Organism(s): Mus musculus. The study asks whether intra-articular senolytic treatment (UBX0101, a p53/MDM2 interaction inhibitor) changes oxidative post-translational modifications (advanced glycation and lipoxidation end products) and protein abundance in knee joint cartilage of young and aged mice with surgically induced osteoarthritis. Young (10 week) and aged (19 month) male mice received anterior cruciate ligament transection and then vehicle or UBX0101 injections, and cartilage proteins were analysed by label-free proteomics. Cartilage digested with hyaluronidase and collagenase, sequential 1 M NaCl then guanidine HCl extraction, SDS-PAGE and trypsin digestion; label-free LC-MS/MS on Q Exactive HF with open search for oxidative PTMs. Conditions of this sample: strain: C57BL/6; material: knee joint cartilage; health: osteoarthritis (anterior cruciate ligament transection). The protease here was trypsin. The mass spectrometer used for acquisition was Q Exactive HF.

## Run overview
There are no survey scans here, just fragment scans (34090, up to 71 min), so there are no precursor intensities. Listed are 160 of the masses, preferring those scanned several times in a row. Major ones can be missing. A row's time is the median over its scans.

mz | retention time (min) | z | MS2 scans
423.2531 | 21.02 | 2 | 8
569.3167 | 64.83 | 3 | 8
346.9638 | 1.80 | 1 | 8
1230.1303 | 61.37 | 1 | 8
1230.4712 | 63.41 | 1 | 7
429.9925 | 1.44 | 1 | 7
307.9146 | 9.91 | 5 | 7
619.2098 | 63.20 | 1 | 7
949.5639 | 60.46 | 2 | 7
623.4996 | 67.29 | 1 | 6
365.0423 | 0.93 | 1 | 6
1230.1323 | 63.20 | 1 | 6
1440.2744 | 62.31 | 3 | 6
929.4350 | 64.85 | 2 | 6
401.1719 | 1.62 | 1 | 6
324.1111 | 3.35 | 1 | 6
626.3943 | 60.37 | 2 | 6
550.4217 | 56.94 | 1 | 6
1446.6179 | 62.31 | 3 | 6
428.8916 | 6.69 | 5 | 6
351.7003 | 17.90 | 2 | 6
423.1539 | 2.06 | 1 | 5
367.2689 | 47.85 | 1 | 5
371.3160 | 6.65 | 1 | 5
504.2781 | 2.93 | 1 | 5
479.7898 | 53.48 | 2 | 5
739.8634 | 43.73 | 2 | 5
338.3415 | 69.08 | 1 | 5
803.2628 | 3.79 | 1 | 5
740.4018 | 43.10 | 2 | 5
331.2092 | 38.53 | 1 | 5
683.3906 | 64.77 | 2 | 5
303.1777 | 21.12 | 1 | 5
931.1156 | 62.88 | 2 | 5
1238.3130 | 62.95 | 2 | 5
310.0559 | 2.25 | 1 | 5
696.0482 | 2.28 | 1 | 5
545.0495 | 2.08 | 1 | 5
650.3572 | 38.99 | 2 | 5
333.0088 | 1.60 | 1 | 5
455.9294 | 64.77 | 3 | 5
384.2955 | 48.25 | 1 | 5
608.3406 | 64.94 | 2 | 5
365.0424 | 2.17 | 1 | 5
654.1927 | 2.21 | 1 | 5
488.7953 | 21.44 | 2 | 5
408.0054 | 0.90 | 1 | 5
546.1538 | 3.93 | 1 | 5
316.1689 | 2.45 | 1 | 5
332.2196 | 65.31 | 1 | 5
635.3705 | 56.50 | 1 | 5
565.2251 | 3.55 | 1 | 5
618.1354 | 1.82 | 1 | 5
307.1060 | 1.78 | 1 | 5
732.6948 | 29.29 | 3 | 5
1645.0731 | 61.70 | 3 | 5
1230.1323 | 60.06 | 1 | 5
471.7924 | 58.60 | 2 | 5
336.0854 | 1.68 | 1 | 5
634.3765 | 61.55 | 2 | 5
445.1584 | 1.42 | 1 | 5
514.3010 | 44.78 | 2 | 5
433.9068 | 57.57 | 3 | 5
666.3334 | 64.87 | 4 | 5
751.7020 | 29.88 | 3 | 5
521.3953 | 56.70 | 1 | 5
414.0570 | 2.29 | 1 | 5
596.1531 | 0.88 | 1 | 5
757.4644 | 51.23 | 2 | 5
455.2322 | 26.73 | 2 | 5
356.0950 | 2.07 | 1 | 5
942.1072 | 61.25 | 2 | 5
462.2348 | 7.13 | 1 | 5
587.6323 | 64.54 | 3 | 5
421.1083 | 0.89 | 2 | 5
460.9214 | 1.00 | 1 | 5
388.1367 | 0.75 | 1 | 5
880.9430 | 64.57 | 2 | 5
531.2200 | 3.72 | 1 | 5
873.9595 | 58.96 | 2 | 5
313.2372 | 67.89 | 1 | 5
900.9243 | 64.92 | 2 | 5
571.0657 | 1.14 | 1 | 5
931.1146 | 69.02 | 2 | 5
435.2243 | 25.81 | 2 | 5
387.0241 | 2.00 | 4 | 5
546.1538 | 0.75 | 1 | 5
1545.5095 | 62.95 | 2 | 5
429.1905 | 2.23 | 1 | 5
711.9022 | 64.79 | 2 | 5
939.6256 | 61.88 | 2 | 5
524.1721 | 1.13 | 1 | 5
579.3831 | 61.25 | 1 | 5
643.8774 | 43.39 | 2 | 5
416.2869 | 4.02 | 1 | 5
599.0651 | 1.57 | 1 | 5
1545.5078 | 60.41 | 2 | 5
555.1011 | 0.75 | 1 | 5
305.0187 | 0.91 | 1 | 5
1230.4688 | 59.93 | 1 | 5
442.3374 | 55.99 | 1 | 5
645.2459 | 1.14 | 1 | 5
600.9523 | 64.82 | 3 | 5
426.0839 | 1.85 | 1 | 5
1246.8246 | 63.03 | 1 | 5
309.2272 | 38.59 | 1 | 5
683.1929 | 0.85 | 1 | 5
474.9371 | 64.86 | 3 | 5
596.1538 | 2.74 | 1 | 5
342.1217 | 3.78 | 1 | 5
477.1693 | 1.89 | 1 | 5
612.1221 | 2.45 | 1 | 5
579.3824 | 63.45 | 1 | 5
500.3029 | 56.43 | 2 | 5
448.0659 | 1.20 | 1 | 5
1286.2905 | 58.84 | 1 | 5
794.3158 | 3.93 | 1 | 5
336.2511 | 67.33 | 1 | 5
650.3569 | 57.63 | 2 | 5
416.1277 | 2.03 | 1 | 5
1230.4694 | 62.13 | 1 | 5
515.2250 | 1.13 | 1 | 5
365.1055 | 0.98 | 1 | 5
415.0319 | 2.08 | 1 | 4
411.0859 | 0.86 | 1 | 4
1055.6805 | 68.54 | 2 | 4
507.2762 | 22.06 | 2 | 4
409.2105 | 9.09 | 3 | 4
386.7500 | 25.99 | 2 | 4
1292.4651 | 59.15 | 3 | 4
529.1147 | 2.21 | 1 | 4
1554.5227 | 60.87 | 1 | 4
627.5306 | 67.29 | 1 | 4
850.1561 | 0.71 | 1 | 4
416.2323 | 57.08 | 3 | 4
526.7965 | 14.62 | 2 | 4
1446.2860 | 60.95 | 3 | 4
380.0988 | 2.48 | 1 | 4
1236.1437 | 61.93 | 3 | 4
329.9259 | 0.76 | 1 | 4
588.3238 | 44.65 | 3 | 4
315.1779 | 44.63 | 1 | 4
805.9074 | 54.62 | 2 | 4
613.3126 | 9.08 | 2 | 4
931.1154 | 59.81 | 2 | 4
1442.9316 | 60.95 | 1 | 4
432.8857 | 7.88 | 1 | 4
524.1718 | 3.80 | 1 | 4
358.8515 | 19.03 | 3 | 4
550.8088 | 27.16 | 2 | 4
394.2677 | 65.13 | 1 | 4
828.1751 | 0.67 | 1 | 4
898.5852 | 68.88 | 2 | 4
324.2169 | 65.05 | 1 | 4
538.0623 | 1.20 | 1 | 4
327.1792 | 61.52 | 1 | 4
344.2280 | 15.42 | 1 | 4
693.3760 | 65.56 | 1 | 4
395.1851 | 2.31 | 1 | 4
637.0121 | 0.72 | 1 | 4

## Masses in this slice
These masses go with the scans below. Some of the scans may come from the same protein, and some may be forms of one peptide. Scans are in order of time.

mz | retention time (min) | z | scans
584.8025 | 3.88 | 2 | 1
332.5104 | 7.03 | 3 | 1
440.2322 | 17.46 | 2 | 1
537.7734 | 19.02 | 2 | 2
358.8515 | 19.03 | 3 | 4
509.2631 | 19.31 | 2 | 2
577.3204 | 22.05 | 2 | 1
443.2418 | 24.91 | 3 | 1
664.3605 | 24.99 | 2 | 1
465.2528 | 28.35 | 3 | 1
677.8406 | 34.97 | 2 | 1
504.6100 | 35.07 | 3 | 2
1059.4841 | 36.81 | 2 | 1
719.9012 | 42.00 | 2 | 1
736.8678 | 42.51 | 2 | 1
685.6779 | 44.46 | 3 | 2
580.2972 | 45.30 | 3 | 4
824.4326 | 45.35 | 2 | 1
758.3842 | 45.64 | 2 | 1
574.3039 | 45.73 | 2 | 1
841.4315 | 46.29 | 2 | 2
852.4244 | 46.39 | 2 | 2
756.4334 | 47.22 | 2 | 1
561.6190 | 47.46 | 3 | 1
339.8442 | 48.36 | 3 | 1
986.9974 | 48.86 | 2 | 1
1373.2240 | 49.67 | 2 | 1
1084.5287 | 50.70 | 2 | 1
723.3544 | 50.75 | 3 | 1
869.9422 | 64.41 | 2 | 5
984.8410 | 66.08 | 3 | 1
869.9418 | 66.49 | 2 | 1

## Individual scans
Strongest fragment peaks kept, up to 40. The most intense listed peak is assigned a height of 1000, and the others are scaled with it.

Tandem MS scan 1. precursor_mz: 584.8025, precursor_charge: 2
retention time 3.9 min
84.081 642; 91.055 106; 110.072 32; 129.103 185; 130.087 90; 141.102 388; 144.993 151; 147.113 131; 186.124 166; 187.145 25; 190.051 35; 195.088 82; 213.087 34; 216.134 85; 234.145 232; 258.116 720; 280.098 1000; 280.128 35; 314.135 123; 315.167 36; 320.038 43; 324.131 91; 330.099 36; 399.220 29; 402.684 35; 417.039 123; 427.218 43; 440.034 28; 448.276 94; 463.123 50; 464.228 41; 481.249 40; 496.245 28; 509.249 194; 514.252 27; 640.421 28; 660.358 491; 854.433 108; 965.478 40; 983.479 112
Shortlist: {"(+57.02)-KEGHPDTLSK": 0.85, "K(+57.02)EGHPDTLSK": 0.05}
From: Protein S100-A9 (S100a9, P31725)
Fragment annotation (best match): 84.081: immonium K-NH3; 660.358: y6+; 234.145: y2+; 509.249: b4+; 129.103: y1-H2O+; 186.124: b1+; 147.113: y1+; 314.135: internal PDT; 983.479: y9+; 854.433: y8+; 448.276: y4+; 324.131: internal EGH; 130.087: y1-NH3+; 216.134: y2-H2O+; 427.218: internal PDTL; 965.478: y9-H2O+; 481.249: a4+; 315.167: b2+; 402.684: b7-H2O++; 110.072: immonium H; 514.252: internal PDTLS

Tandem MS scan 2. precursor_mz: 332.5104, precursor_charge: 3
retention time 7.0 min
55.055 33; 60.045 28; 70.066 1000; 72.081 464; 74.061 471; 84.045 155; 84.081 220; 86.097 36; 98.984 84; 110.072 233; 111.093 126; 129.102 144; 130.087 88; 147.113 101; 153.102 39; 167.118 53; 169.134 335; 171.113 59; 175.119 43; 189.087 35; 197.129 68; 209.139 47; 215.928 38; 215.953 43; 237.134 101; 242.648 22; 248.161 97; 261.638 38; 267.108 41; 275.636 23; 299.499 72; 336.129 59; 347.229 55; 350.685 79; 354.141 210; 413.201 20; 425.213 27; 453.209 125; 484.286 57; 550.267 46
Shortlist: unidentified

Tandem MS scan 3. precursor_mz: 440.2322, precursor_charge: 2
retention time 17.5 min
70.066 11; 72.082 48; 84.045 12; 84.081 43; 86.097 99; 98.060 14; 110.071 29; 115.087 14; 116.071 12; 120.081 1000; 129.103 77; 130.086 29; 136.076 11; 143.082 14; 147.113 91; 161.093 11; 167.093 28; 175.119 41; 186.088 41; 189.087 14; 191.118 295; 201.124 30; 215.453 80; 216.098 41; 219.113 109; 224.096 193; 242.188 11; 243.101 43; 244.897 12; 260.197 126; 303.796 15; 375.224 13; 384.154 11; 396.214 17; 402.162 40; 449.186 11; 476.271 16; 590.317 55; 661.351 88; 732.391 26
Shortlist: {"FAANTDLK": 0.99}
From: ADP-dependent glucokinase (Adpgk, Q8VDL4)
Fragment annotation: 120.081: immonium F; 191.118: a2+; 260.197: y2+; 219.113: b2+; 86.097: immonium L/I; 147.113: y1+; 661.351: y6+; 129.103: y1-H2O+; 590.317: y5+; 84.081: immonium K-NH3; 186.088: internal AN; 216.098: internal NT; 402.162: internal ANTD; 130.086: y1-NH3+; 732.391: y7+; 476.271: y4+; 143.082: internal AA; 115.087: internal AA-CO; 375.224: y3+; 242.188: y2-H2O+

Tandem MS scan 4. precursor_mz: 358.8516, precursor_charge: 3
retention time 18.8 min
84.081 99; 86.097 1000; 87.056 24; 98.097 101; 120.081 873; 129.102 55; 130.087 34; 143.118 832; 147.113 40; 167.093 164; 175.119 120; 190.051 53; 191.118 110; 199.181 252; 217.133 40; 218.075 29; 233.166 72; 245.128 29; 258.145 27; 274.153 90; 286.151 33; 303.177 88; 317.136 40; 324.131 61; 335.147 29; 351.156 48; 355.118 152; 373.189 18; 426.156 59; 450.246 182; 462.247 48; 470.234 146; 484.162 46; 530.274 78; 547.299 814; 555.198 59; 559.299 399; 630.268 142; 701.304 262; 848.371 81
Shortlist: {"LIFAC(+57.02)H(+57.02)EK": 0.75}
From: Protein S100-A9 (S100a9, P31725), if the peptide is right
Fragment annotation: 86.097: immonium L/I; 120.081: immonium F; 701.304: y5+; 199.181: a2+; 355.118: internal C(+57.02)H(+57.02); 470.234: y3+; 630.268: y4+; 84.081: immonium K-NH3; 848.371: y6+; 324.131: internal H(+57.02)E; 555.198: internal AC(+57.02)H(+57.02)E; 426.156: internal AC(+57.02)H(+57.02); 129.102: y1-H2O+; 351.156: y5++; 484.162: internal C(+57.02)H(+57.02)E; 147.113: y1+; 130.087: y1-NH3+; 258.145: y2-H2O+

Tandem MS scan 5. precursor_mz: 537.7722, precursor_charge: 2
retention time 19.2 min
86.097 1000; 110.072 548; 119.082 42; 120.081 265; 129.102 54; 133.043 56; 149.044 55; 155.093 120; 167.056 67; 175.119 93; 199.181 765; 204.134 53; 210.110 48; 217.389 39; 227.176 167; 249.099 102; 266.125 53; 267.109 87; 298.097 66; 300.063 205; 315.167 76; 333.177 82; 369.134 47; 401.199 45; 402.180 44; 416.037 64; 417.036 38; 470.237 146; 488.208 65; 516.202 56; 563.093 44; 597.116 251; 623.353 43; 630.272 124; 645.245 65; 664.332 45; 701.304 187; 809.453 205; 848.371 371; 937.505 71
Shortlist: {"LIFAC(+57.02)HE(+57.02)K": 0.60, "LIFAC(+57.02)HEK(+57.02)": 0.15}
From: Protein S100-A9 (S100a9, P31725), if the peptide is right
Fragment annotation (best match): 86.097: immonium L/I; 199.181: a2+; 110.072: immonium H; 848.371: y6+; 120.081: immonium F; 701.304: y5+; 227.176: b2+; 470.237: y3+; 630.272: y4+; 333.177: y2+; 315.167: y2-H2O+; 298.097: internal C(+57.02)H; 133.043: immonium C(cam); 516.202: internal FAC(+57.02)H; 129.102: y1-H2O+; 369.134: internal AC(+57.02)H

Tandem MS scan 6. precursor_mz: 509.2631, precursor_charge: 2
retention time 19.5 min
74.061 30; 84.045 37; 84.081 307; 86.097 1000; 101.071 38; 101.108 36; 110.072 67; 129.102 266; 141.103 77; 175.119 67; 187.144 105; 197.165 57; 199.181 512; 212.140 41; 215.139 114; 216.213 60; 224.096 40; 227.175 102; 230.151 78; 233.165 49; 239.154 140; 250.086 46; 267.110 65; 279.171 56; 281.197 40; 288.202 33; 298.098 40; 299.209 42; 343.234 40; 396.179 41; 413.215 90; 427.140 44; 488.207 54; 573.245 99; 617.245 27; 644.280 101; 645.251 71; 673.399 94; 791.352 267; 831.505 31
Shortlist: {"LIFAC(+57.02)HEK": 0.95}
From: Protein S100-A9 (S100a9, P31725)
Fragment annotation: 86.097: immonium L/I; 199.181: a2+; 84.081: immonium K-NH3; 791.352: y6+; 129.102: y1-H2O+; 227.175: b2+; 644.280: y5+; 573.245: y4+; 413.215: y3+; 110.072: immonium H; 267.110: internal HE; 427.140: internal C(+57.02)HE; 396.179: y6++; 298.098: internal C(+57.02)H; 84.045: immonium E-H2O; 101.108: immonium K

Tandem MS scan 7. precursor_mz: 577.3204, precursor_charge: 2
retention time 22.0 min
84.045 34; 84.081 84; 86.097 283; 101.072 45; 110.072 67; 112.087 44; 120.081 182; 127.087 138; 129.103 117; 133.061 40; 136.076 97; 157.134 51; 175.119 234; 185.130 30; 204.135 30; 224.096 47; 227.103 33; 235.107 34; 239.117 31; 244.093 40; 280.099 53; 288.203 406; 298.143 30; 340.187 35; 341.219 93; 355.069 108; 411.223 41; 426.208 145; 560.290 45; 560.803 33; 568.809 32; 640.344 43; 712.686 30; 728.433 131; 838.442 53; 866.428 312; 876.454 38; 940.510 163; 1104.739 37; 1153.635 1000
Shortlist: {"(+57.02)-RPDITPELR": 0.85}
From: Alpha-1-acid glycoprotein 2 (Orm2, P07361) (or a close relative)
Fragment annotation: 1153.635: precursor+; 288.203: y2+; 866.428: b7+; 86.097: immonium L/I; 175.119: y1+; 940.510: y8+; 426.208: b3+; 728.433: y6+; 838.442: a7+; 112.087: immonium R-NH3; 640.344: b5+; 340.187: internal PEL; 84.045: immonium E-H2O; 568.809: precursor-NH3++

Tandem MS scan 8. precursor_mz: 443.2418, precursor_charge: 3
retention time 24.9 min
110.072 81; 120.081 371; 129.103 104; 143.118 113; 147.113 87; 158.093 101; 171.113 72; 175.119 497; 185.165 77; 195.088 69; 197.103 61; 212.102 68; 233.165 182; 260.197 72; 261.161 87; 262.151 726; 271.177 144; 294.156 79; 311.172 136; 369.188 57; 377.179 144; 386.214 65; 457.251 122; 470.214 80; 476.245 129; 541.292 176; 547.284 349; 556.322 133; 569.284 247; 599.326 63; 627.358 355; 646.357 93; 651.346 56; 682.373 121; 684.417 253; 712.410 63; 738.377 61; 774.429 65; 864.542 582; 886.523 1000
Shortlist: {"FQHGVIVAVDSR": 0.99}
From: Proteasome subunit beta type-8 (Psmb8, P28063)
Fragment annotation: 262.151: y2+; 175.119: y1+; 120.081: immonium F; 547.284: y5+; 569.284: b5+; 541.292: a5+; 377.179: y3+; 476.245: y4+; 682.373: b6+; 143.118: internal VA-CO; 158.093: y1-NH3+; 646.357: y6+; 110.072: immonium H; 470.214: b4+; 294.156: internal HGV; 171.113: internal VA; 195.088: internal HG

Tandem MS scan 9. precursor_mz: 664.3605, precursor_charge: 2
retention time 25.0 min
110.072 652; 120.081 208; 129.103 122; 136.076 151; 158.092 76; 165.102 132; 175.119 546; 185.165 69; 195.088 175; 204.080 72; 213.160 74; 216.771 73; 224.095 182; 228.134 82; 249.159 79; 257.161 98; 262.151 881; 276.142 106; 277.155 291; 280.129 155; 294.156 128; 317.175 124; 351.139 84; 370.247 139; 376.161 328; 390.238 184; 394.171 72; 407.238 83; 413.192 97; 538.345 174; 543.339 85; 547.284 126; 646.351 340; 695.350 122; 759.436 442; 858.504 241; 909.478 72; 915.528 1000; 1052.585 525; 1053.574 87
Same neutral mass as scan 8, in a different charge state and at about the same time. The peaks in common include that scan's y1+, y2+, y5+ and y6+.
Shortlist: {"FQHGVIVAVDSR": 0.99}
From: Proteasome subunit beta type-8 (Psmb8, P28063)
Fragment annotation: 915.528: y9+; 262.151: y2+; 110.072: immonium H; 175.119: y1+; 1052.585: y10+; 759.436: y7+; 646.351: y6+; 858.504: y8+; 120.081: immonium F; 195.088: internal HG; 294.156: internal HGV; 547.284: y5+; 413.192: b3+; 407.238: internal HGVI; 158.092: y1-NH3+; 213.160: internal VI; 185.165: internal VI-CO

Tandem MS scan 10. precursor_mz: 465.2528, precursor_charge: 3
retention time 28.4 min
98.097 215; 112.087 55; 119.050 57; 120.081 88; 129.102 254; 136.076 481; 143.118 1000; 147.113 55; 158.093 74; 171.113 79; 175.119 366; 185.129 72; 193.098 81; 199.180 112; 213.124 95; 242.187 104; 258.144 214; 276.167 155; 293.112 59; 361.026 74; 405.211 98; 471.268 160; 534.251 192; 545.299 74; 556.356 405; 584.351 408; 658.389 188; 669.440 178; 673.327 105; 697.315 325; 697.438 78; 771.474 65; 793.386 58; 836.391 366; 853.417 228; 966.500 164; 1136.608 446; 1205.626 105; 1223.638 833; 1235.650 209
Shortlist: {"(+57.02)-RISGLIYEETR": 0.60}
From: Histone H4 (H4c1, P62806), if the peptide is right
Fragment annotation: 136.076: immonium Y; 584.351: b5+; 556.356: a5+; 175.119: y1+; 697.315: y5+; 258.144: internal ISG; 534.251: y4+; 669.440: a6+; 471.268: b4+; 276.167: y2+; 405.211: y3+; 697.438: b6+; 158.093: y1-NH3+; 112.087: immonium R-NH3

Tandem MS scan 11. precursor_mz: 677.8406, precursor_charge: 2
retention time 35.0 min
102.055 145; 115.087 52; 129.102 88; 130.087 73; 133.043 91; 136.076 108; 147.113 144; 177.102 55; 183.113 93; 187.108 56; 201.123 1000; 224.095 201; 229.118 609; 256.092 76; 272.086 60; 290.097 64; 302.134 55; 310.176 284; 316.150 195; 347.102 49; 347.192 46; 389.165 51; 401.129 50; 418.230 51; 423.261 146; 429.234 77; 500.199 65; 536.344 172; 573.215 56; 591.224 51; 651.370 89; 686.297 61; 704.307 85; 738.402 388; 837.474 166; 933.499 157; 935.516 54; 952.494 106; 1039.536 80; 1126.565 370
Shortlist: {"VESSDVSDLLYK": 0.99}
From: Proteasome subunit beta type-8 (Psmb8, P28063)
Fragment annotation: 201.123: a2+; 229.118: b2+; 738.402: y6+; 1126.565: y10+; 310.176: y2+; 316.150: b3+; 536.344: y4+; 837.474: y7+; 423.261: y3+; 102.055: immonium E; 147.113: y1+; 136.076: immonium Y; 952.494: y8+; 651.370: y5+; 129.102: y1-H2O+; 704.307: b7+; 1039.536: y9+; 429.234: internal SDLL; 130.087: y1-NH3+; 500.199: b5-H2O+; 290.097: internal SSD; 686.297: b7-H2O+; 272.086: internal SSD-H2O; 187.108: internal VS; 302.134: internal SDV; 389.165: internal SSDV

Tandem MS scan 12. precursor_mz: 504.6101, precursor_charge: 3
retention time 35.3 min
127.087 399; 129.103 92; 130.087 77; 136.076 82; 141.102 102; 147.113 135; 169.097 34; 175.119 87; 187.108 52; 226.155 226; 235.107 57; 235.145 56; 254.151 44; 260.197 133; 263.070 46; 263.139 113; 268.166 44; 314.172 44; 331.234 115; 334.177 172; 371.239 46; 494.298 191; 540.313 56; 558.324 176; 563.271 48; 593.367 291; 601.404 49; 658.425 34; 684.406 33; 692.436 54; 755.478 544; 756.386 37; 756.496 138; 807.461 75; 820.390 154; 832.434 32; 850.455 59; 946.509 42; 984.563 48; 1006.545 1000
Shortlist: {"(+57.02)-KTVTAM(+15.99)DVVYALK": 0.70}
From: Histone H4 (H4c1, P62806), if the peptide is right
Fragment annotation: 593.367: y5+; 494.298: y4+; 558.324: b5+; 334.177: internal VYA; 820.390: b7+; 147.113: y1+; 260.197: y2+; 331.234: y3+; 129.103: y1-H2O+; 136.076: immonium Y; 130.087: y1-NH3+; 807.461: y7+; 235.145: b4-H2O++; 540.313: b5-H2O+; 692.436: y6+; 314.172: internal DVV; 756.386: b7-CH4SO+

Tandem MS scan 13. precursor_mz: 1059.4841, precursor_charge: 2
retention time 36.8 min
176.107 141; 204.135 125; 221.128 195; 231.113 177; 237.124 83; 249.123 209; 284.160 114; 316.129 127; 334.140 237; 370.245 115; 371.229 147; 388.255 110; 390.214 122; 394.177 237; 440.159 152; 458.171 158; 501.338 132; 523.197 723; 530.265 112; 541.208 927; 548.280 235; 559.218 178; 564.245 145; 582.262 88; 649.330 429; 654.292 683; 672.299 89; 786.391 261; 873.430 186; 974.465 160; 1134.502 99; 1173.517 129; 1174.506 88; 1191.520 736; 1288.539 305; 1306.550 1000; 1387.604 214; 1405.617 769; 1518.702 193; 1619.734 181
Shortlist: {"FTYSTLVDGC(+57.02)TSHTGTWGK": 0.99}
From: Collagen alpha-1(I) chain (Col1a1, P11087)
Fragment annotation: 1306.550: y12+; 1405.617: y13+; 1191.520: y11+; 649.330: y6+; 1288.539: y12-H2O+; 786.391: y7+; 394.177: b3-H2O+; 548.280: y5+; 1387.604: y13-H2O+; 249.123: b2+; 221.128: a2+; 1518.702: y14+; 873.430: y8+; 231.113: b2-H2O+; 974.465: y9+; 1173.517: y11-H2O+; 204.135: y2+; 390.214: y3+; 1134.502: y10+; 582.262: b5-H2O+

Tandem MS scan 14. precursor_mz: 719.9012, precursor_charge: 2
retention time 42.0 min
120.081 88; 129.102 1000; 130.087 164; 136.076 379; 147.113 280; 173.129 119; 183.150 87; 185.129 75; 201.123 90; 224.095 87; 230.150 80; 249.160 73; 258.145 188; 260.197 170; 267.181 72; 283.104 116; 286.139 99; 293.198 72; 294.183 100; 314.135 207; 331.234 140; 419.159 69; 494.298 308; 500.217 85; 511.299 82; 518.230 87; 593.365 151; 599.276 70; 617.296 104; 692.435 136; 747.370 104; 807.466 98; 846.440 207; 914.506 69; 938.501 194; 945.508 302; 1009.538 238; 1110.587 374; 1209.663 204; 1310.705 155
Shortlist: {"KTVTAMDVVYALK": 0.99}
From: Histone H4 (H4c1, P62806)
Fragment annotation: 129.102: y1-H2O+; 136.076: immonium Y; 1110.587: y10+; 494.298: y4+; 945.508: b9+; 147.113: y1+; 1009.538: y9+; 846.440: b8+; 1209.663: y11+; 938.501: y8+; 260.197: y2+; 130.087: y1-NH3+; 1310.705: y12+; 593.365: y5+; 331.234: y3+; 692.435: y6+; 173.129: internal TV-CO; 747.370: b7+; 807.466: y7+; 201.123: internal TV; 230.150: b2+; 185.129: internal AL; 419.159: internal TAMD

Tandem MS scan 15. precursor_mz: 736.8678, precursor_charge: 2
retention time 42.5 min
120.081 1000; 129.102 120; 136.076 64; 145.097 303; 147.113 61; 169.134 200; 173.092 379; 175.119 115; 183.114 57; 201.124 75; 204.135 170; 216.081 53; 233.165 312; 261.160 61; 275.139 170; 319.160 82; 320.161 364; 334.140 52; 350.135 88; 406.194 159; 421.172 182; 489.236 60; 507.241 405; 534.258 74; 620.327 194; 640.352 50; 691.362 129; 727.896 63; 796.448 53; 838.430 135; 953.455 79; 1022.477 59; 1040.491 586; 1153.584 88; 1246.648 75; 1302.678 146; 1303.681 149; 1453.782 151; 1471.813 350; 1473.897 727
Shortlist: {"TAFISDFAITSDGK": 0.99}
From: Inter-alpha-trypsin inhibitor heavy chain H1 (Itih1, Q61702)
Fragment annotation: 120.081: immonium F; 1040.491: y10+; 507.241: y5+; 173.092: b2+; 320.161: b3+; 233.165: internal FI-CO; 145.097: a2+; 620.327: y6+; 421.172: internal SDFA; 204.135: y2+; 406.194: y4+; 838.430: y8+; 691.362: y7+; 129.102: y1-H2O+; 350.135: internal SDF; 1153.584: y11+; 319.160: y3+; 953.455: y9+; 201.124: internal IS; 147.113: y1+; 261.160: internal FI; 489.236: y5-H2O+; 1022.477: y10-H2O+; 183.114: internal IS-H2O; 334.140: internal DFA

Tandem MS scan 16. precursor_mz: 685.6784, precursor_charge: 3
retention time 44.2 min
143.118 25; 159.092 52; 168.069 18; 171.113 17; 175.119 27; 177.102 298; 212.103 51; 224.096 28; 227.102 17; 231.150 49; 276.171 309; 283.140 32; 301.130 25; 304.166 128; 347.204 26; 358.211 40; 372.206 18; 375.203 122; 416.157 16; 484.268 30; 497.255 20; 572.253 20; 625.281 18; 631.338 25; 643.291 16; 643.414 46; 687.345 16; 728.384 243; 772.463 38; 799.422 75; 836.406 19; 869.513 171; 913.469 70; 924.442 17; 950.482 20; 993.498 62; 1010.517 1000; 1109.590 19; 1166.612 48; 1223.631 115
Shortlist: {"(+57.02)-FVAVGDWGGVPNAPFHTAR": 0.70}
From: Tartrate-resistant acid phosphatase type 5 (Acp5, Q05117), if the peptide is right
Fragment annotation: 1010.517: y9+; 276.171: a2+; 177.102: a1+; 728.384: y6+; 304.166: b2+; 375.203: b3+; 1223.631: y12+; 799.422: y7+; 913.469: y8+; 993.498: y9-NH3+; 159.092: immonium W; 212.103: internal PN; 1166.612: y11+; 283.140: internal PNA; 484.268: y4+; 175.119: y1+; 347.204: y3+; 143.118: internal VA-CO; 631.338: y5+; 301.130: internal WGG; 497.255: y9-NH3++; 1109.590: y10+; 171.113: internal VA; 416.157: internal GDWG

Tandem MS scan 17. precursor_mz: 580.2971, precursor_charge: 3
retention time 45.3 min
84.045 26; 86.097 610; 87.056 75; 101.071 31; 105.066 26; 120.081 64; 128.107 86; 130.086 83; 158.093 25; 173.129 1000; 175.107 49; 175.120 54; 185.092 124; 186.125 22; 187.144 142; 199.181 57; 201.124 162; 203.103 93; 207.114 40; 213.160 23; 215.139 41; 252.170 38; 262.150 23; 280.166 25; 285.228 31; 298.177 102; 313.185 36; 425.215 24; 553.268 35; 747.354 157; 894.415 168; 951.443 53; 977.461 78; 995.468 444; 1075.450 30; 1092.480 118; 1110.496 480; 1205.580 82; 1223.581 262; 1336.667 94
Shortlist: {"SITTIIDTFH(+57.02)QYSR": 0.90}
From: Protein S100-A9 (S100a9, P31725)
Fragment annotation: 173.129: a2+; 86.097: immonium L/I; 1110.496: y8+; 995.468: y7+; 1223.581: y9+; 894.415: y6+; 201.124: b2+; 747.354: y5+; 187.144: internal IT-CO; 185.092: internal TT-H2O; 1092.480: y8-H2O+; 1336.667: y10+; 203.103: internal TT; 1205.580: y9-H2O+; 977.461: y7-H2O+; 120.081: immonium F; 175.120: y1+; 175.107: internal TT-CO; 215.139: internal IT; 553.268: y4+; 101.071: immonium Q; 84.045: immonium Q-NH3; 158.093: y1-NH3+; 425.215: y3+; 262.150: y2+

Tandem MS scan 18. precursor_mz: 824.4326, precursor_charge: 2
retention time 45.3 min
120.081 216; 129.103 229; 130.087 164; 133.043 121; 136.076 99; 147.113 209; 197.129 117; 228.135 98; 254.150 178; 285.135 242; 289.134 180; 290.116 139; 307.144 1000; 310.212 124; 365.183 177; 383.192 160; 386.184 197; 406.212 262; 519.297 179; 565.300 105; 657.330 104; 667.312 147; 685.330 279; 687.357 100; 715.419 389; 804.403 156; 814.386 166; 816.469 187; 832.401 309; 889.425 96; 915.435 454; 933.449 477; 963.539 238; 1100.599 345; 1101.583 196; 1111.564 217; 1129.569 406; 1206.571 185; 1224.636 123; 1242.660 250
Shortlist: {"EGITFHFTPVLVC(+57.02)K": 0.99}
From: ADP-dependent glucokinase (Adpgk, Q8VDL4)
Fragment annotation: 307.144: y2+; 933.449: b8+; 915.435: b8-H2O+; 1129.569: b10+; 715.419: y6+; 1100.599: y9+; 832.401: b7+; 685.330: b6+; 406.212: y3+; 1242.660: b11+; 285.135: internal FH; 963.539: y8+; 129.103: y1-H2O+; 1111.564: b10-H2O+; 120.081: immonium F; 147.113: y1+; 386.184: internal TFH; 816.469: y7+; 289.134: y2-H2O+; 519.297: y4+; 814.386: b7-H2O+; 130.087: y1-NH3+; 383.192: b4-H2O+; 804.403: a7+; 290.116: y2-NH3+; 310.212: internal PVL; 1224.636: b11-H2O+; 133.043: immonium C(cam); 197.129: internal PV

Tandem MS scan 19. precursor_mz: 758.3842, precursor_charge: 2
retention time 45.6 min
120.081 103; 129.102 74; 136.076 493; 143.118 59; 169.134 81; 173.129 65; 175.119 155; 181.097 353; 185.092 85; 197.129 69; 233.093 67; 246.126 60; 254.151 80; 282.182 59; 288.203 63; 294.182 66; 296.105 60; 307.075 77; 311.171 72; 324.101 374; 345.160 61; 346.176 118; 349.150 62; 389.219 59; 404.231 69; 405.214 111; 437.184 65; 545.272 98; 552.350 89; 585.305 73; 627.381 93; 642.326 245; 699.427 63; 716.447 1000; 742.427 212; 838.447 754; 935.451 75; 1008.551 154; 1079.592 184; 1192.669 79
Shortlist: {"YC(+57.02)LAGLPVGYQFK": 0.99}
From: Protein sidekick-2 (Sdk2, Q6V4S5)
Fragment annotation: 838.447: y7+; 136.076: immonium Y; 324.101: b2+; 642.326: y5+; 1079.592: y10+; 1008.551: y9+; 405.214: y3-NH3+; 120.081: immonium F; 545.272: internal PVGYQ; 169.134: internal PV-CO; 254.151: internal PVG; 1192.669: y11+; 129.102: y1-H2O+; 585.305: y4+; 197.129: internal PV; 404.231: y3-H2O+; 294.182: y2+; 437.184: b3+; 349.150: internal GYQ; 345.160: internal C(+57.02)LA; 296.105: a2+

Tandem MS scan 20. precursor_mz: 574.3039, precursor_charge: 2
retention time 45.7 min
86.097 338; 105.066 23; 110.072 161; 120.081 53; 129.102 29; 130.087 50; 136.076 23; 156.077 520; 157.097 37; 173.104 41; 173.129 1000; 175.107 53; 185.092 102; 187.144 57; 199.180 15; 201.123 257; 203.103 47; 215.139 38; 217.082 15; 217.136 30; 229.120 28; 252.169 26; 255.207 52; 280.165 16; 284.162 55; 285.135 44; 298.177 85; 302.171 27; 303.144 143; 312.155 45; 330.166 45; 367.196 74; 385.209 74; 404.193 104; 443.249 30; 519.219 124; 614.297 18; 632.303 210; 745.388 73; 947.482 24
Compared with scan 17, this peptide measures about 591.28 Da lighter. The peaks in common include scan 17's b2+. Moved by the same mass: scan 17's y5+ to 156.077 (y1+ here), y6+ to 303.144 (y2+ here), y7+ to 404.193 (y3+ here), y8+ to 519.219 (y4+ here), y9+ to 632.303 (y5+ here).
Shortlist: {"SITTIIDTFH": 0.99}
From: Protein S100-A9 (S100a9, P31725)
Fragment annotation: 173.129: a2+; 156.077: y1+; 86.097: immonium L/I; 201.123: b2+; 632.303: y5+; 110.072: immonium H; 303.144: y2+; 519.219: y4+; 404.193: y3+; 185.092: internal TT-H2O; 385.209: b4-H2O+; 745.388: y6+; 187.144: internal IT-CO; 284.162: b3-H2O+; 175.107: internal TT-CO; 120.081: immonium F; 203.103: internal TT; 312.155: internal IDT-H2O; 330.166: internal IDT; 285.135: y2-H2O+; 215.139: internal IT; 443.249: internal TIID; 229.120: internal ID; 302.171: b3+; 947.482: y8+; 614.297: y5-H2O+; 217.082: internal DT

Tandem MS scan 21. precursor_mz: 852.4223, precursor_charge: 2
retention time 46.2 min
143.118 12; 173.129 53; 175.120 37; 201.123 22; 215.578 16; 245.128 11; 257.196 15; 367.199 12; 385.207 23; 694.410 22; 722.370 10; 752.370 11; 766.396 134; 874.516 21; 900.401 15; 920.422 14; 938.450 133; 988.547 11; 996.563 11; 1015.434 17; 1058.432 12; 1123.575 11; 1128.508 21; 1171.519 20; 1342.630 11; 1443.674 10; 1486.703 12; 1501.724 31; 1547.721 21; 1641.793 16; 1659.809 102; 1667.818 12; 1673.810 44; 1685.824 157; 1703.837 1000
Shortlist: {"SITTIIDTFHQYSR and a sodium ion in place of a proton (+21.982 Da), position not fixed by the fragments": 0.40}
From: Protein S100-A9 (S100a9, P31725), if the peptide is right
Fragment annotation: 1703.837: precursor+; 766.396: b7+; 938.450: y7+; 173.129: a2+; 175.120: y1+; 385.207: b4-H2O+; 201.123: b2+; 1171.519: y9-NH3+; 1486.703: y12-NH3+; 1058.432: y8-NH3+; 245.128: y2-NH3+; 752.370: y12++

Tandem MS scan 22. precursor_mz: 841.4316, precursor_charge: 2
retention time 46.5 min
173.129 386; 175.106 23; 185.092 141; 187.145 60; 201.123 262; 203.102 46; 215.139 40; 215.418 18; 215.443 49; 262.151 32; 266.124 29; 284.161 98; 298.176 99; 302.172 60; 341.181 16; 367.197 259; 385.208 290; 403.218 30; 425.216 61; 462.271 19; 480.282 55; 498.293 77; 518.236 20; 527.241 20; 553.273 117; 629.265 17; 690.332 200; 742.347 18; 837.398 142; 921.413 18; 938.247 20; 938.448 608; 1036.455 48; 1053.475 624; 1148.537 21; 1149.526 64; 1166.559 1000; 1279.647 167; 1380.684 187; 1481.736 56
Against scan 17, the neutral mass is about 57.02 Da lighter. Shared peaks include that scan's b2+, y2+, y3+ and y4+. Shifted by that mass: scan 17's y5+ to 690.332, y6+ to 837.398, y7+ to 938.448, y8+ to 1053.475, y9+ to 1166.559.
Shortlist: {"SITTIIDTFHQYSR": 0.99}
From: Protein S100-A9 (S100a9, P31725)
Fragment annotation: 1166.559: y9+; 1053.475: y8+; 938.448: y7+; 173.129: a2+; 385.208: b4-H2O+; 201.123: b2+; 690.332: y5+; 1380.684: y11+; 1279.647: y10+; 837.398: y6+; 185.092: internal TT-H2O; 553.273: y4+; 284.161: b3-H2O+; 498.293: b5-H2O+; 1149.526: y9-NH3+; 425.216: y3+; 187.145: internal IT-CO; 302.172: b3+; 1481.736: y12+; 1036.455: y8-NH3+; 203.102: internal TT; 215.139: internal IT; 262.151: y2+; 403.218: b4+; 266.124: internal HQ; 518.236: y8-H2O++; 527.241: y8++; 921.413: y7-NH3+

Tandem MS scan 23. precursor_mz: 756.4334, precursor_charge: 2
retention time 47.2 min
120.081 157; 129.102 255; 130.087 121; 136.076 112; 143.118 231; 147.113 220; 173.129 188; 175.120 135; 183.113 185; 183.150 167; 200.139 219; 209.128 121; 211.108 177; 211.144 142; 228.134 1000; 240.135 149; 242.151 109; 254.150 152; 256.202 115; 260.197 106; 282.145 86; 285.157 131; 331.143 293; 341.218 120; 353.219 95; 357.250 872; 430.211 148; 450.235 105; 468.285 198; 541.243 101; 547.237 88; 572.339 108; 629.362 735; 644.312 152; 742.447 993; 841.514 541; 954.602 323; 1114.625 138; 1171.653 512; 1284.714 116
Shortlist: {"INLGC(+57.02)LVIGSQPLK": 0.99}
From: Ig delta chain C region membrane-bound form (P01882)
Fragment annotation: 228.134: b2+; 742.447: y7+; 357.250: y3+; 629.362: y6+; 841.514: y8+; 1171.653: y11+; 954.602: y9+; 331.143: internal LGC(+57.02); 129.102: y1-H2O+; 147.113: y1+; 200.139: a2+; 468.285: y4-NH3+; 211.108: b2-NH3+; 183.150: internal PL-CO; 430.211: internal GC(+57.02)LV; 211.144: internal PL; 1114.625: y10+; 285.157: internal NLG; 130.087: y1-NH3+; 341.218: b3+; 572.339: y5+; 260.197: y2+; 541.243: b5-NH3+

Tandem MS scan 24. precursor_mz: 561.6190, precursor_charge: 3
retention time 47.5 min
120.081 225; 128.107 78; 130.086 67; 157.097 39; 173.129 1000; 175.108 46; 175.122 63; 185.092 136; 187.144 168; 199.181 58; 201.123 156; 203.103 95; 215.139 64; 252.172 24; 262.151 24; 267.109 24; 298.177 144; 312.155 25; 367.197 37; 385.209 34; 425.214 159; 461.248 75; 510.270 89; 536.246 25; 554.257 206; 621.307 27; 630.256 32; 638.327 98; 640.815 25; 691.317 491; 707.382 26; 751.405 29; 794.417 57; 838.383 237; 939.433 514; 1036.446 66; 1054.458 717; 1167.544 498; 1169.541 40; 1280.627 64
Compared with scan 22, this peptide measures about 0.99 Da heavier. Recurring here: scan 22's b2+, y2+ and y3+. Shifted by that mass: scan 22's y4+ to 554.257, y5+ to 691.317, y6+ to 838.383, y7+ to 939.433, y8+ to 1054.458.
Shortlist: {"SITTIIDTFHQ(+0.98)YSR": 0.99}
From: Protein S100-A9 (S100a9, P31725)
Fragment annotation: 173.129: a2+; 1054.458: y8+; 939.433: y7+; 1167.544: y9+; 691.317: y5+; 838.383: y6+; 120.081: immonium F; 554.257: y4+; 187.144: internal IT-CO; 425.214: y3+; 201.123: b2+; 185.092: internal TT-H2O; 203.103: internal TT; 1036.446: y8-H2O+; 215.139: internal IT; 1280.627: y10+; 175.108: internal TT-CO; 385.209: b4-H2O+; 621.307: b11-NH3++; 536.246: y4-H2O+; 640.815: y10++; 262.151: y2+; 267.109: internal HQ(+0.98)

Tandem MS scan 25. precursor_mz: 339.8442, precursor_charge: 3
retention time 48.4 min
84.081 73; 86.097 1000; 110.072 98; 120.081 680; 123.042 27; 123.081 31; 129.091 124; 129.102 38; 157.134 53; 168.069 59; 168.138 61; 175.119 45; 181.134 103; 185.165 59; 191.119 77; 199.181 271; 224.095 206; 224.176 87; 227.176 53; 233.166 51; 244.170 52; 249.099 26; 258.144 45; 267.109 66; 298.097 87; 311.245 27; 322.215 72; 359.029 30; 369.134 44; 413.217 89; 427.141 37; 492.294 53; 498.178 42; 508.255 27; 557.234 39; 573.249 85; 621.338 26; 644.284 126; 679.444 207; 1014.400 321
Same neutral mass as scan 6, at another charge, but 29 min later. Recurring here: that scan's b2+, y3+, y4+ and y5+.
Shortlist: {"LIFAC(+57.02)HEK": 0.98}
From: Protein S100-A9 (S100a9, P31725)
Fragment annotation: 86.097: immonium L/I; 120.081: immonium F; 199.181: a2+; 644.284: y5+; 110.072: immonium H; 413.217: y3+; 298.097: internal C(+57.02)H; 573.249: y4+; 84.081: immonium K-NH3; 267.109: internal HE; 227.176: b2+; 258.144: y2-H2O+; 369.134: internal AC(+57.02)H; 498.178: internal AC(+57.02)HE; 129.102: y1-H2O+; 427.141: internal C(+57.02)HE; 249.099: internal HE-H2O

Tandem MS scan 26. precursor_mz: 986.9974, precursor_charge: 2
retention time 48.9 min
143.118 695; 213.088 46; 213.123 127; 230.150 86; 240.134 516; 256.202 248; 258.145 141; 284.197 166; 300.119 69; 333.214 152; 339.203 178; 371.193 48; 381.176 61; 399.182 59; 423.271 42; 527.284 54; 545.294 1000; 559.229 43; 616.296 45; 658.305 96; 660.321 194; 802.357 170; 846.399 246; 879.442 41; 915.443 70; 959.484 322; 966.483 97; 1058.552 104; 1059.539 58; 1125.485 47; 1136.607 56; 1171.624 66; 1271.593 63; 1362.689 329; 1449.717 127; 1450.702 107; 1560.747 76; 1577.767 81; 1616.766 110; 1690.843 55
Shortlist: {"(+57.02)-ISVGSDADLVIWDPDSVK": 0.75}
From: Dihydropyrimidinase-related protein 2 (Dpysl2, O08553), if the peptide is right
Fragment annotation: 545.294: y5+; 143.118: a1+; 240.134: b2-H2O+; 959.484: y8+; 846.399: y7+; 660.321: y6+; 339.203: b3-H2O+; 802.357: b8+; 333.214: y3+; 258.145: b2+; 1616.766: y15+; 1058.552: y9+; 230.150: a2+; 915.443: b9+; 300.119: internal PDS; 527.284: y5-H2O+; 213.088: internal DP; 616.296: b6+

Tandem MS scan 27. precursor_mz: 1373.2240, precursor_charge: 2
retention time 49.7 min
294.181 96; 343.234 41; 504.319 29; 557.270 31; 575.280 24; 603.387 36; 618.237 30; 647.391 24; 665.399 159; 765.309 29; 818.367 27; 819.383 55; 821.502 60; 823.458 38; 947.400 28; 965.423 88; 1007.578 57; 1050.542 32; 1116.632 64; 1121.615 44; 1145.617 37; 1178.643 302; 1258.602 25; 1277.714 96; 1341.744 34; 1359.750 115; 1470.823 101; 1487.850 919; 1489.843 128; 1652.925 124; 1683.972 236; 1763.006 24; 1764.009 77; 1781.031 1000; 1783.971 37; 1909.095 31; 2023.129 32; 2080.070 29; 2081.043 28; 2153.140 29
Shortlist: {"SLFSSAENEPPVPLVGNWRPPQPVK": 0.90}
From: Carbonic anhydrase 3 (Ca3, P16015)
Fragment annotation: 1781.031: y16+; 1487.850: y13+; 1178.643: y10+; 1683.972: y15+; 665.399: y6+; 1470.823: y13-NH3+; 294.181: internal PPV; 1277.714: y11+; 965.423: b9+; 1764.009: y16-NH3+; 821.502: y7+; 1007.578: y8+; 1121.615: y9+; 343.234: y3+; 603.387: internal PPVPLV; 2153.140: y19+; 504.319: internal PPVPL; 2081.043: b19+; 818.367: b8-H2O+; 1258.602: b12+; 575.280: b6-H2O+

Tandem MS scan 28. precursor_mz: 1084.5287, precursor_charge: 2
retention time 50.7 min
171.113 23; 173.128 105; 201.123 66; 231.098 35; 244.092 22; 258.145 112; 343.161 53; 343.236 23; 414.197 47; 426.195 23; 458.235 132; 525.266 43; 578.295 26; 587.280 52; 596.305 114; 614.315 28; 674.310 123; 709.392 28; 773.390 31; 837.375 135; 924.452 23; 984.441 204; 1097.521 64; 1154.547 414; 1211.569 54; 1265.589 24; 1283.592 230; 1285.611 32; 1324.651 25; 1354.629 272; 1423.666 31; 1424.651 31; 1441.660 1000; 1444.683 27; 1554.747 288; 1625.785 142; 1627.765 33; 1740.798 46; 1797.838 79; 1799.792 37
Shortlist: {"TVGLGDAISAEGLFYSEARPD": 0.99}
From: ADP-dependent glucokinase (Adpgk, Q8VDL4)
Fragment annotation: 1441.660: y13+; 1154.547: y10+; 1554.747: y14+; 1354.629: y12+; 1283.592: y11+; 984.441: y8+; 1625.785: y15+; 837.375: y7+; 458.235: y4+; 674.310: y6+; 596.305: b7-H2O+; 258.145: b3+; 173.128: a2+; 1797.838: y17+; 201.123: b2+; 1097.521: y9+; 343.161: internal GLGD; 587.280: y5+; 1740.798: y16+; 525.266: b6-H2O+; 231.098: y2+; 614.315: b7+; 709.392: b8-H2O+; 1265.589: y11-H2O+; 171.113: internal GL; 244.092: internal GDA

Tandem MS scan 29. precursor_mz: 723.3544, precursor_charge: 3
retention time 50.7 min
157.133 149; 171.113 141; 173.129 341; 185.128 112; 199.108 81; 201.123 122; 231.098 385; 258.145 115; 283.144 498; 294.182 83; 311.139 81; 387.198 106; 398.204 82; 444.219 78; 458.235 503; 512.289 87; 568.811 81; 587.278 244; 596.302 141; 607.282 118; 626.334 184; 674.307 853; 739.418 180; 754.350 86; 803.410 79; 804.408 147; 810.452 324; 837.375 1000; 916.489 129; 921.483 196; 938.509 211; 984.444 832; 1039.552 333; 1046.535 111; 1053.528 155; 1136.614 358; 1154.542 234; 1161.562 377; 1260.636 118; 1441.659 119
The same neutral mass as scan 28, at another charge and at about the same time. The peaks in common include scan 28's y2+, y4+, y5+, y6+, y7+, y8+, y10+ and y13+.
Shortlist: {"TVGLGDAISAEGLFYSEARPD": 0.99}
From: ADP-dependent glucokinase (Adpgk, Q8VDL4)
Fragment annotation: 837.375: y7+; 674.307: y6+; 984.444: y8+; 458.235: y4+; 283.144: internal FY-CO; 231.098: y2+; 173.129: a2+; 587.278: y5+; 1154.542: y10+; 1053.528: b12-H2O+; 157.133: internal AI-CO; 171.113: internal GL; 596.302: b7-H2O+; 201.123: b2+; 1441.659: y13+; 258.145: b3+; 185.128: internal AI; 387.198: y3+; 311.139: internal FY; 444.219: internal SEAR

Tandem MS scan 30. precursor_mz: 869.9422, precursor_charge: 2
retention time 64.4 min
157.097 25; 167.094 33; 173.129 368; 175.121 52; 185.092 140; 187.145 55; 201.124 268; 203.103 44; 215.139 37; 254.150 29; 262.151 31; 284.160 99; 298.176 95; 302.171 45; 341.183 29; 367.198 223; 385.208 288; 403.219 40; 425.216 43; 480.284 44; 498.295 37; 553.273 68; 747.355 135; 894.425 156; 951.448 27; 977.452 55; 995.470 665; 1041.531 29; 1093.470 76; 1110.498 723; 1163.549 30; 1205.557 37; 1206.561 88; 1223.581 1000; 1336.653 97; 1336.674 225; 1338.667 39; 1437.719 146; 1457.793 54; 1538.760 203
Same neutral mass as scan 17, in a different charge state, but 19 min later. Recurring here: that scan's y3+, y4+, y5+, y6+, y7+, y8+, y9+ and y10+.
Shortlist: {"SITTIIDTFH(+57.02)QYSR": 0.90}
From: Protein S100-A9 (S100a9, P31725)
Fragment annotation: 1223.581: y9+; 1110.498: y8+; 995.470: y7+; 173.129: a2+; 385.208: b4-H2O+; 201.124: b2+; 1336.674: y10+; 1538.760: y12+; 894.425: y6+; 1437.719: y11+; 185.092: internal TT-H2O; 747.355: y5+; 284.160: b3-H2O+; 1206.561: y9-NH3+; 1093.470: y8-NH3+; 553.273: y4+; 977.452: y7-H2O+; 187.145: internal IT-CO; 175.121: y1+; 302.171: b3+; 203.103: internal TT; 425.216: y3+; 403.219: b4+; 215.139: internal IT; 498.295: b5-H2O+; 262.151: y2+

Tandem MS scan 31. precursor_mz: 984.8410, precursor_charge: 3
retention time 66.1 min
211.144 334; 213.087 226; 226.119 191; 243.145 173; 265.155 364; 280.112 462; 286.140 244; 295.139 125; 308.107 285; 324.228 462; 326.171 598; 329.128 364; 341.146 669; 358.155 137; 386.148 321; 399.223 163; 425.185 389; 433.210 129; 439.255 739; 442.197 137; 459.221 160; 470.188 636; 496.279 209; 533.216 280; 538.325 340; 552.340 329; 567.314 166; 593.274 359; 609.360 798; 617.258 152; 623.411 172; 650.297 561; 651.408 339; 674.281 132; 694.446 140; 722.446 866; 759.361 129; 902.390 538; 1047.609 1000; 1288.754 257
Shortlist: {"LPIIDVAPLDIGAPDQEFGLDIGPAC(+57.02)FV": 0.90}
From: Collagen alpha-1(I) chain (Col1a1, P11087)
Fragment annotation: 1047.609: b10+; 722.446: b7+; 609.360: internal PIIDVA; 439.255: internal PIID; 341.146: internal PDQ; 470.188: internal PDQE; 326.171: internal PLD; 650.297: y6+; 324.228: b3+; 425.185: y3+; 329.128: internal PAC(+57.02); 265.155: y2+; 593.274: y5+; 538.325: internal PIIDV; 651.408: b6+; 211.144: b2+; 552.340: b5+; 386.148: internal GPAC(+57.02); 1288.754: b13+; 286.140: internal DVA; 496.279: internal PLDIG; 226.119: internal GAP; 623.411: a6+; 567.314: internal PLDIGA; 399.223: internal IDVA; 617.258: internal PDQEF; 694.446: a7+; 674.281: internal PDQEFG; 433.210: internal FGLD

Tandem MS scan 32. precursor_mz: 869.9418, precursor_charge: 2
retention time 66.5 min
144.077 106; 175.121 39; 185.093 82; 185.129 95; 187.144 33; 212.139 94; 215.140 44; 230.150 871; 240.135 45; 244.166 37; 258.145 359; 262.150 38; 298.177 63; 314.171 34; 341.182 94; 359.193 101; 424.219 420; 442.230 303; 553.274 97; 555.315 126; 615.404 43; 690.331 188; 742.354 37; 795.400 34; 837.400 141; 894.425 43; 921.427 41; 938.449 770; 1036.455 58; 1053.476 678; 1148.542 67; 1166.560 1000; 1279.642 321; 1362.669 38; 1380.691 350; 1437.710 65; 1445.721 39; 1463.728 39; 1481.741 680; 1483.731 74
Same neutral mass as scan 17, in a different charge state, but 21 min later. A modification may sit on another residue here, which would move the fragments between the two sites. Shared peaks include that scan's y1+, y2+ and y4+.
Shortlist: {"(+57.02)-SITTIIDTFHQYSR": 0.60}
From: Protein S100-A9 (S100a9, P31725), if the peptide is right
Fragment annotation: 1166.560: y9+; 230.150: a2+; 938.449: y7+; 1481.741: y12+; 1053.476: y8+; 258.145: b2+; 1380.691: y11+; 1279.642: y10+; 442.230: b4-H2O+; 690.331: y5+; 837.400: y6+; 555.315: b5-H2O+; 359.193: b3+; 553.274: y4+; 341.182: b3-H2O+; 1148.542: y9-H2O+; 1036.455: y8-NH3+; 240.135: b2-H2O+; 215.140: internal IT; 921.427: y7-NH3+; 175.121: y1+; 1463.728: y12-H2O+; 262.150: y2+; 1362.669: y11-H2O+; 187.144: internal IT-CO

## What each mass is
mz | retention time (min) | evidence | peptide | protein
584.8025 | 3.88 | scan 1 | (+57.02)-KEGHPDTLSK (site uncertain) | S100a9
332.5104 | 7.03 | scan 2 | unknown | -
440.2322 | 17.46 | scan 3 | FAANTDLK | Adpgk
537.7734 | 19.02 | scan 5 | LIFAC(+57.02)HE(+57.02)K (uncertain) | S100a9, if the peptide is right
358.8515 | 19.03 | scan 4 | LIFAC(+57.02)H(+57.02)EK (uncertain) | S100a9, if the peptide is right
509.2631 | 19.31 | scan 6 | LIFAC(+57.02)HEK | S100a9
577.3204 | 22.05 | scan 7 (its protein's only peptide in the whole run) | (+57.02)-RPDITPELR | Orm2 (or a close relative) (rests on one peptide)
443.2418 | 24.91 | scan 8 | FQHGVIVAVDSR | Psmb8
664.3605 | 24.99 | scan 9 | FQHGVIVAVDSR | Psmb8
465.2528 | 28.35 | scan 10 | (+57.02)-RISGLIYEETR (uncertain) | H4c1, if the peptide is right
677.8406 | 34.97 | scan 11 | VESSDVSDLLYK | Psmb8
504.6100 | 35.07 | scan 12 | (+57.02)-KTVTAM(+15.99)DVVYALK (uncertain) | H4c1, if the peptide is right
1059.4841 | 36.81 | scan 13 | FTYSTLVDGC(+57.02)TSHTGTWGK | Col1a1
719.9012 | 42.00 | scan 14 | KTVTAMDVVYALK | H4c1
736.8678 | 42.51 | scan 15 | TAFISDFAITSDGK | Itih1
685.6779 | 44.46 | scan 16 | (+57.02)-FVAVGDWGGVPNAPFHTAR (uncertain) | Acp5, if the peptide is right
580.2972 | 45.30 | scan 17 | SITTIIDTFH(+57.02)QYSR | S100a9
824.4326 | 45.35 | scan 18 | EGITFHFTPVLVC(+57.02)K | Adpgk
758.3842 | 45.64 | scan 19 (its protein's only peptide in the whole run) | YC(+57.02)LAGLPVGYQFK | Sdk2 (rests on one peptide)
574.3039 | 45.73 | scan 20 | SITTIIDTFH | S100a9
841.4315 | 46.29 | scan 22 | SITTIIDTFHQYSR | S100a9
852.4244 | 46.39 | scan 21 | SITTIIDTFHQYSR + a sodium ion in place of a proton (+21.982 Da) (site open) (only a guess) | S100a9, if the peptide is right
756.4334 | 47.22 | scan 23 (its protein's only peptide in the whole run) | INLGC(+57.02)LVIGSQPLK | Ig delta chain C region membrane-bound form (P01882) (rests on one peptide)
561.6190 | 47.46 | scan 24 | SITTIIDTFHQ(+0.98)YSR | S100a9
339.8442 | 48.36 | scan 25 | LIFAC(+57.02)HEK | S100a9
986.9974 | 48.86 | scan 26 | (+57.02)-ISVGSDADLVIWDPDSVK (uncertain) | Dpysl2, if the peptide is right
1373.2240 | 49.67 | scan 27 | SLFSSAENEPPVPLVGNWRPPQPVK | Ca3
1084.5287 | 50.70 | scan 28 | TVGLGDAISAEGLFYSEARPD | Adpgk
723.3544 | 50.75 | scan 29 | TVGLGDAISAEGLFYSEARPD | Adpgk
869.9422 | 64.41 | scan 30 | SITTIIDTFH(+57.02)QYSR | S100a9
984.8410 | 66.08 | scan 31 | LPIIDVAPLDIGAPDQEFGLDIGPAC(+57.02)FV | Col1a1
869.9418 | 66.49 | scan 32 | (+57.02)-SITTIIDTFHQYSR (uncertain) | S100a9, if the peptide is right

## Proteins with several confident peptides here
- Scans 1, 6, 17, 20, 22, 24, 25 and 30: 4 peptides of Protein S100-A9 (S100a9, P31725). These scans cover residues 12-35 and 87-94 of its 113 residues. Scans 4, 5, 21 and 32 may belong here too.
- Scans 3, 18, 28 and 29: 3 peptides of ADP-dependent glucokinase (Adpgk, Q8VDL4). These scans cover residues 167-174, 458-471 and 476-496 of its 496 residues.
- Scans 8, 9 and 11: 2 peptides of Proteasome subunit beta type-8 (Psmb8, P28063). These scans cover residues 80-91 and 259-270 of its 276 residues.
- Scans 13 and 31: 2 peptides of Collagen alpha-1(I) chain (Col1a1, P11087). These scans cover residues 1395-1413 and 1426-1453 of its 1453 residues.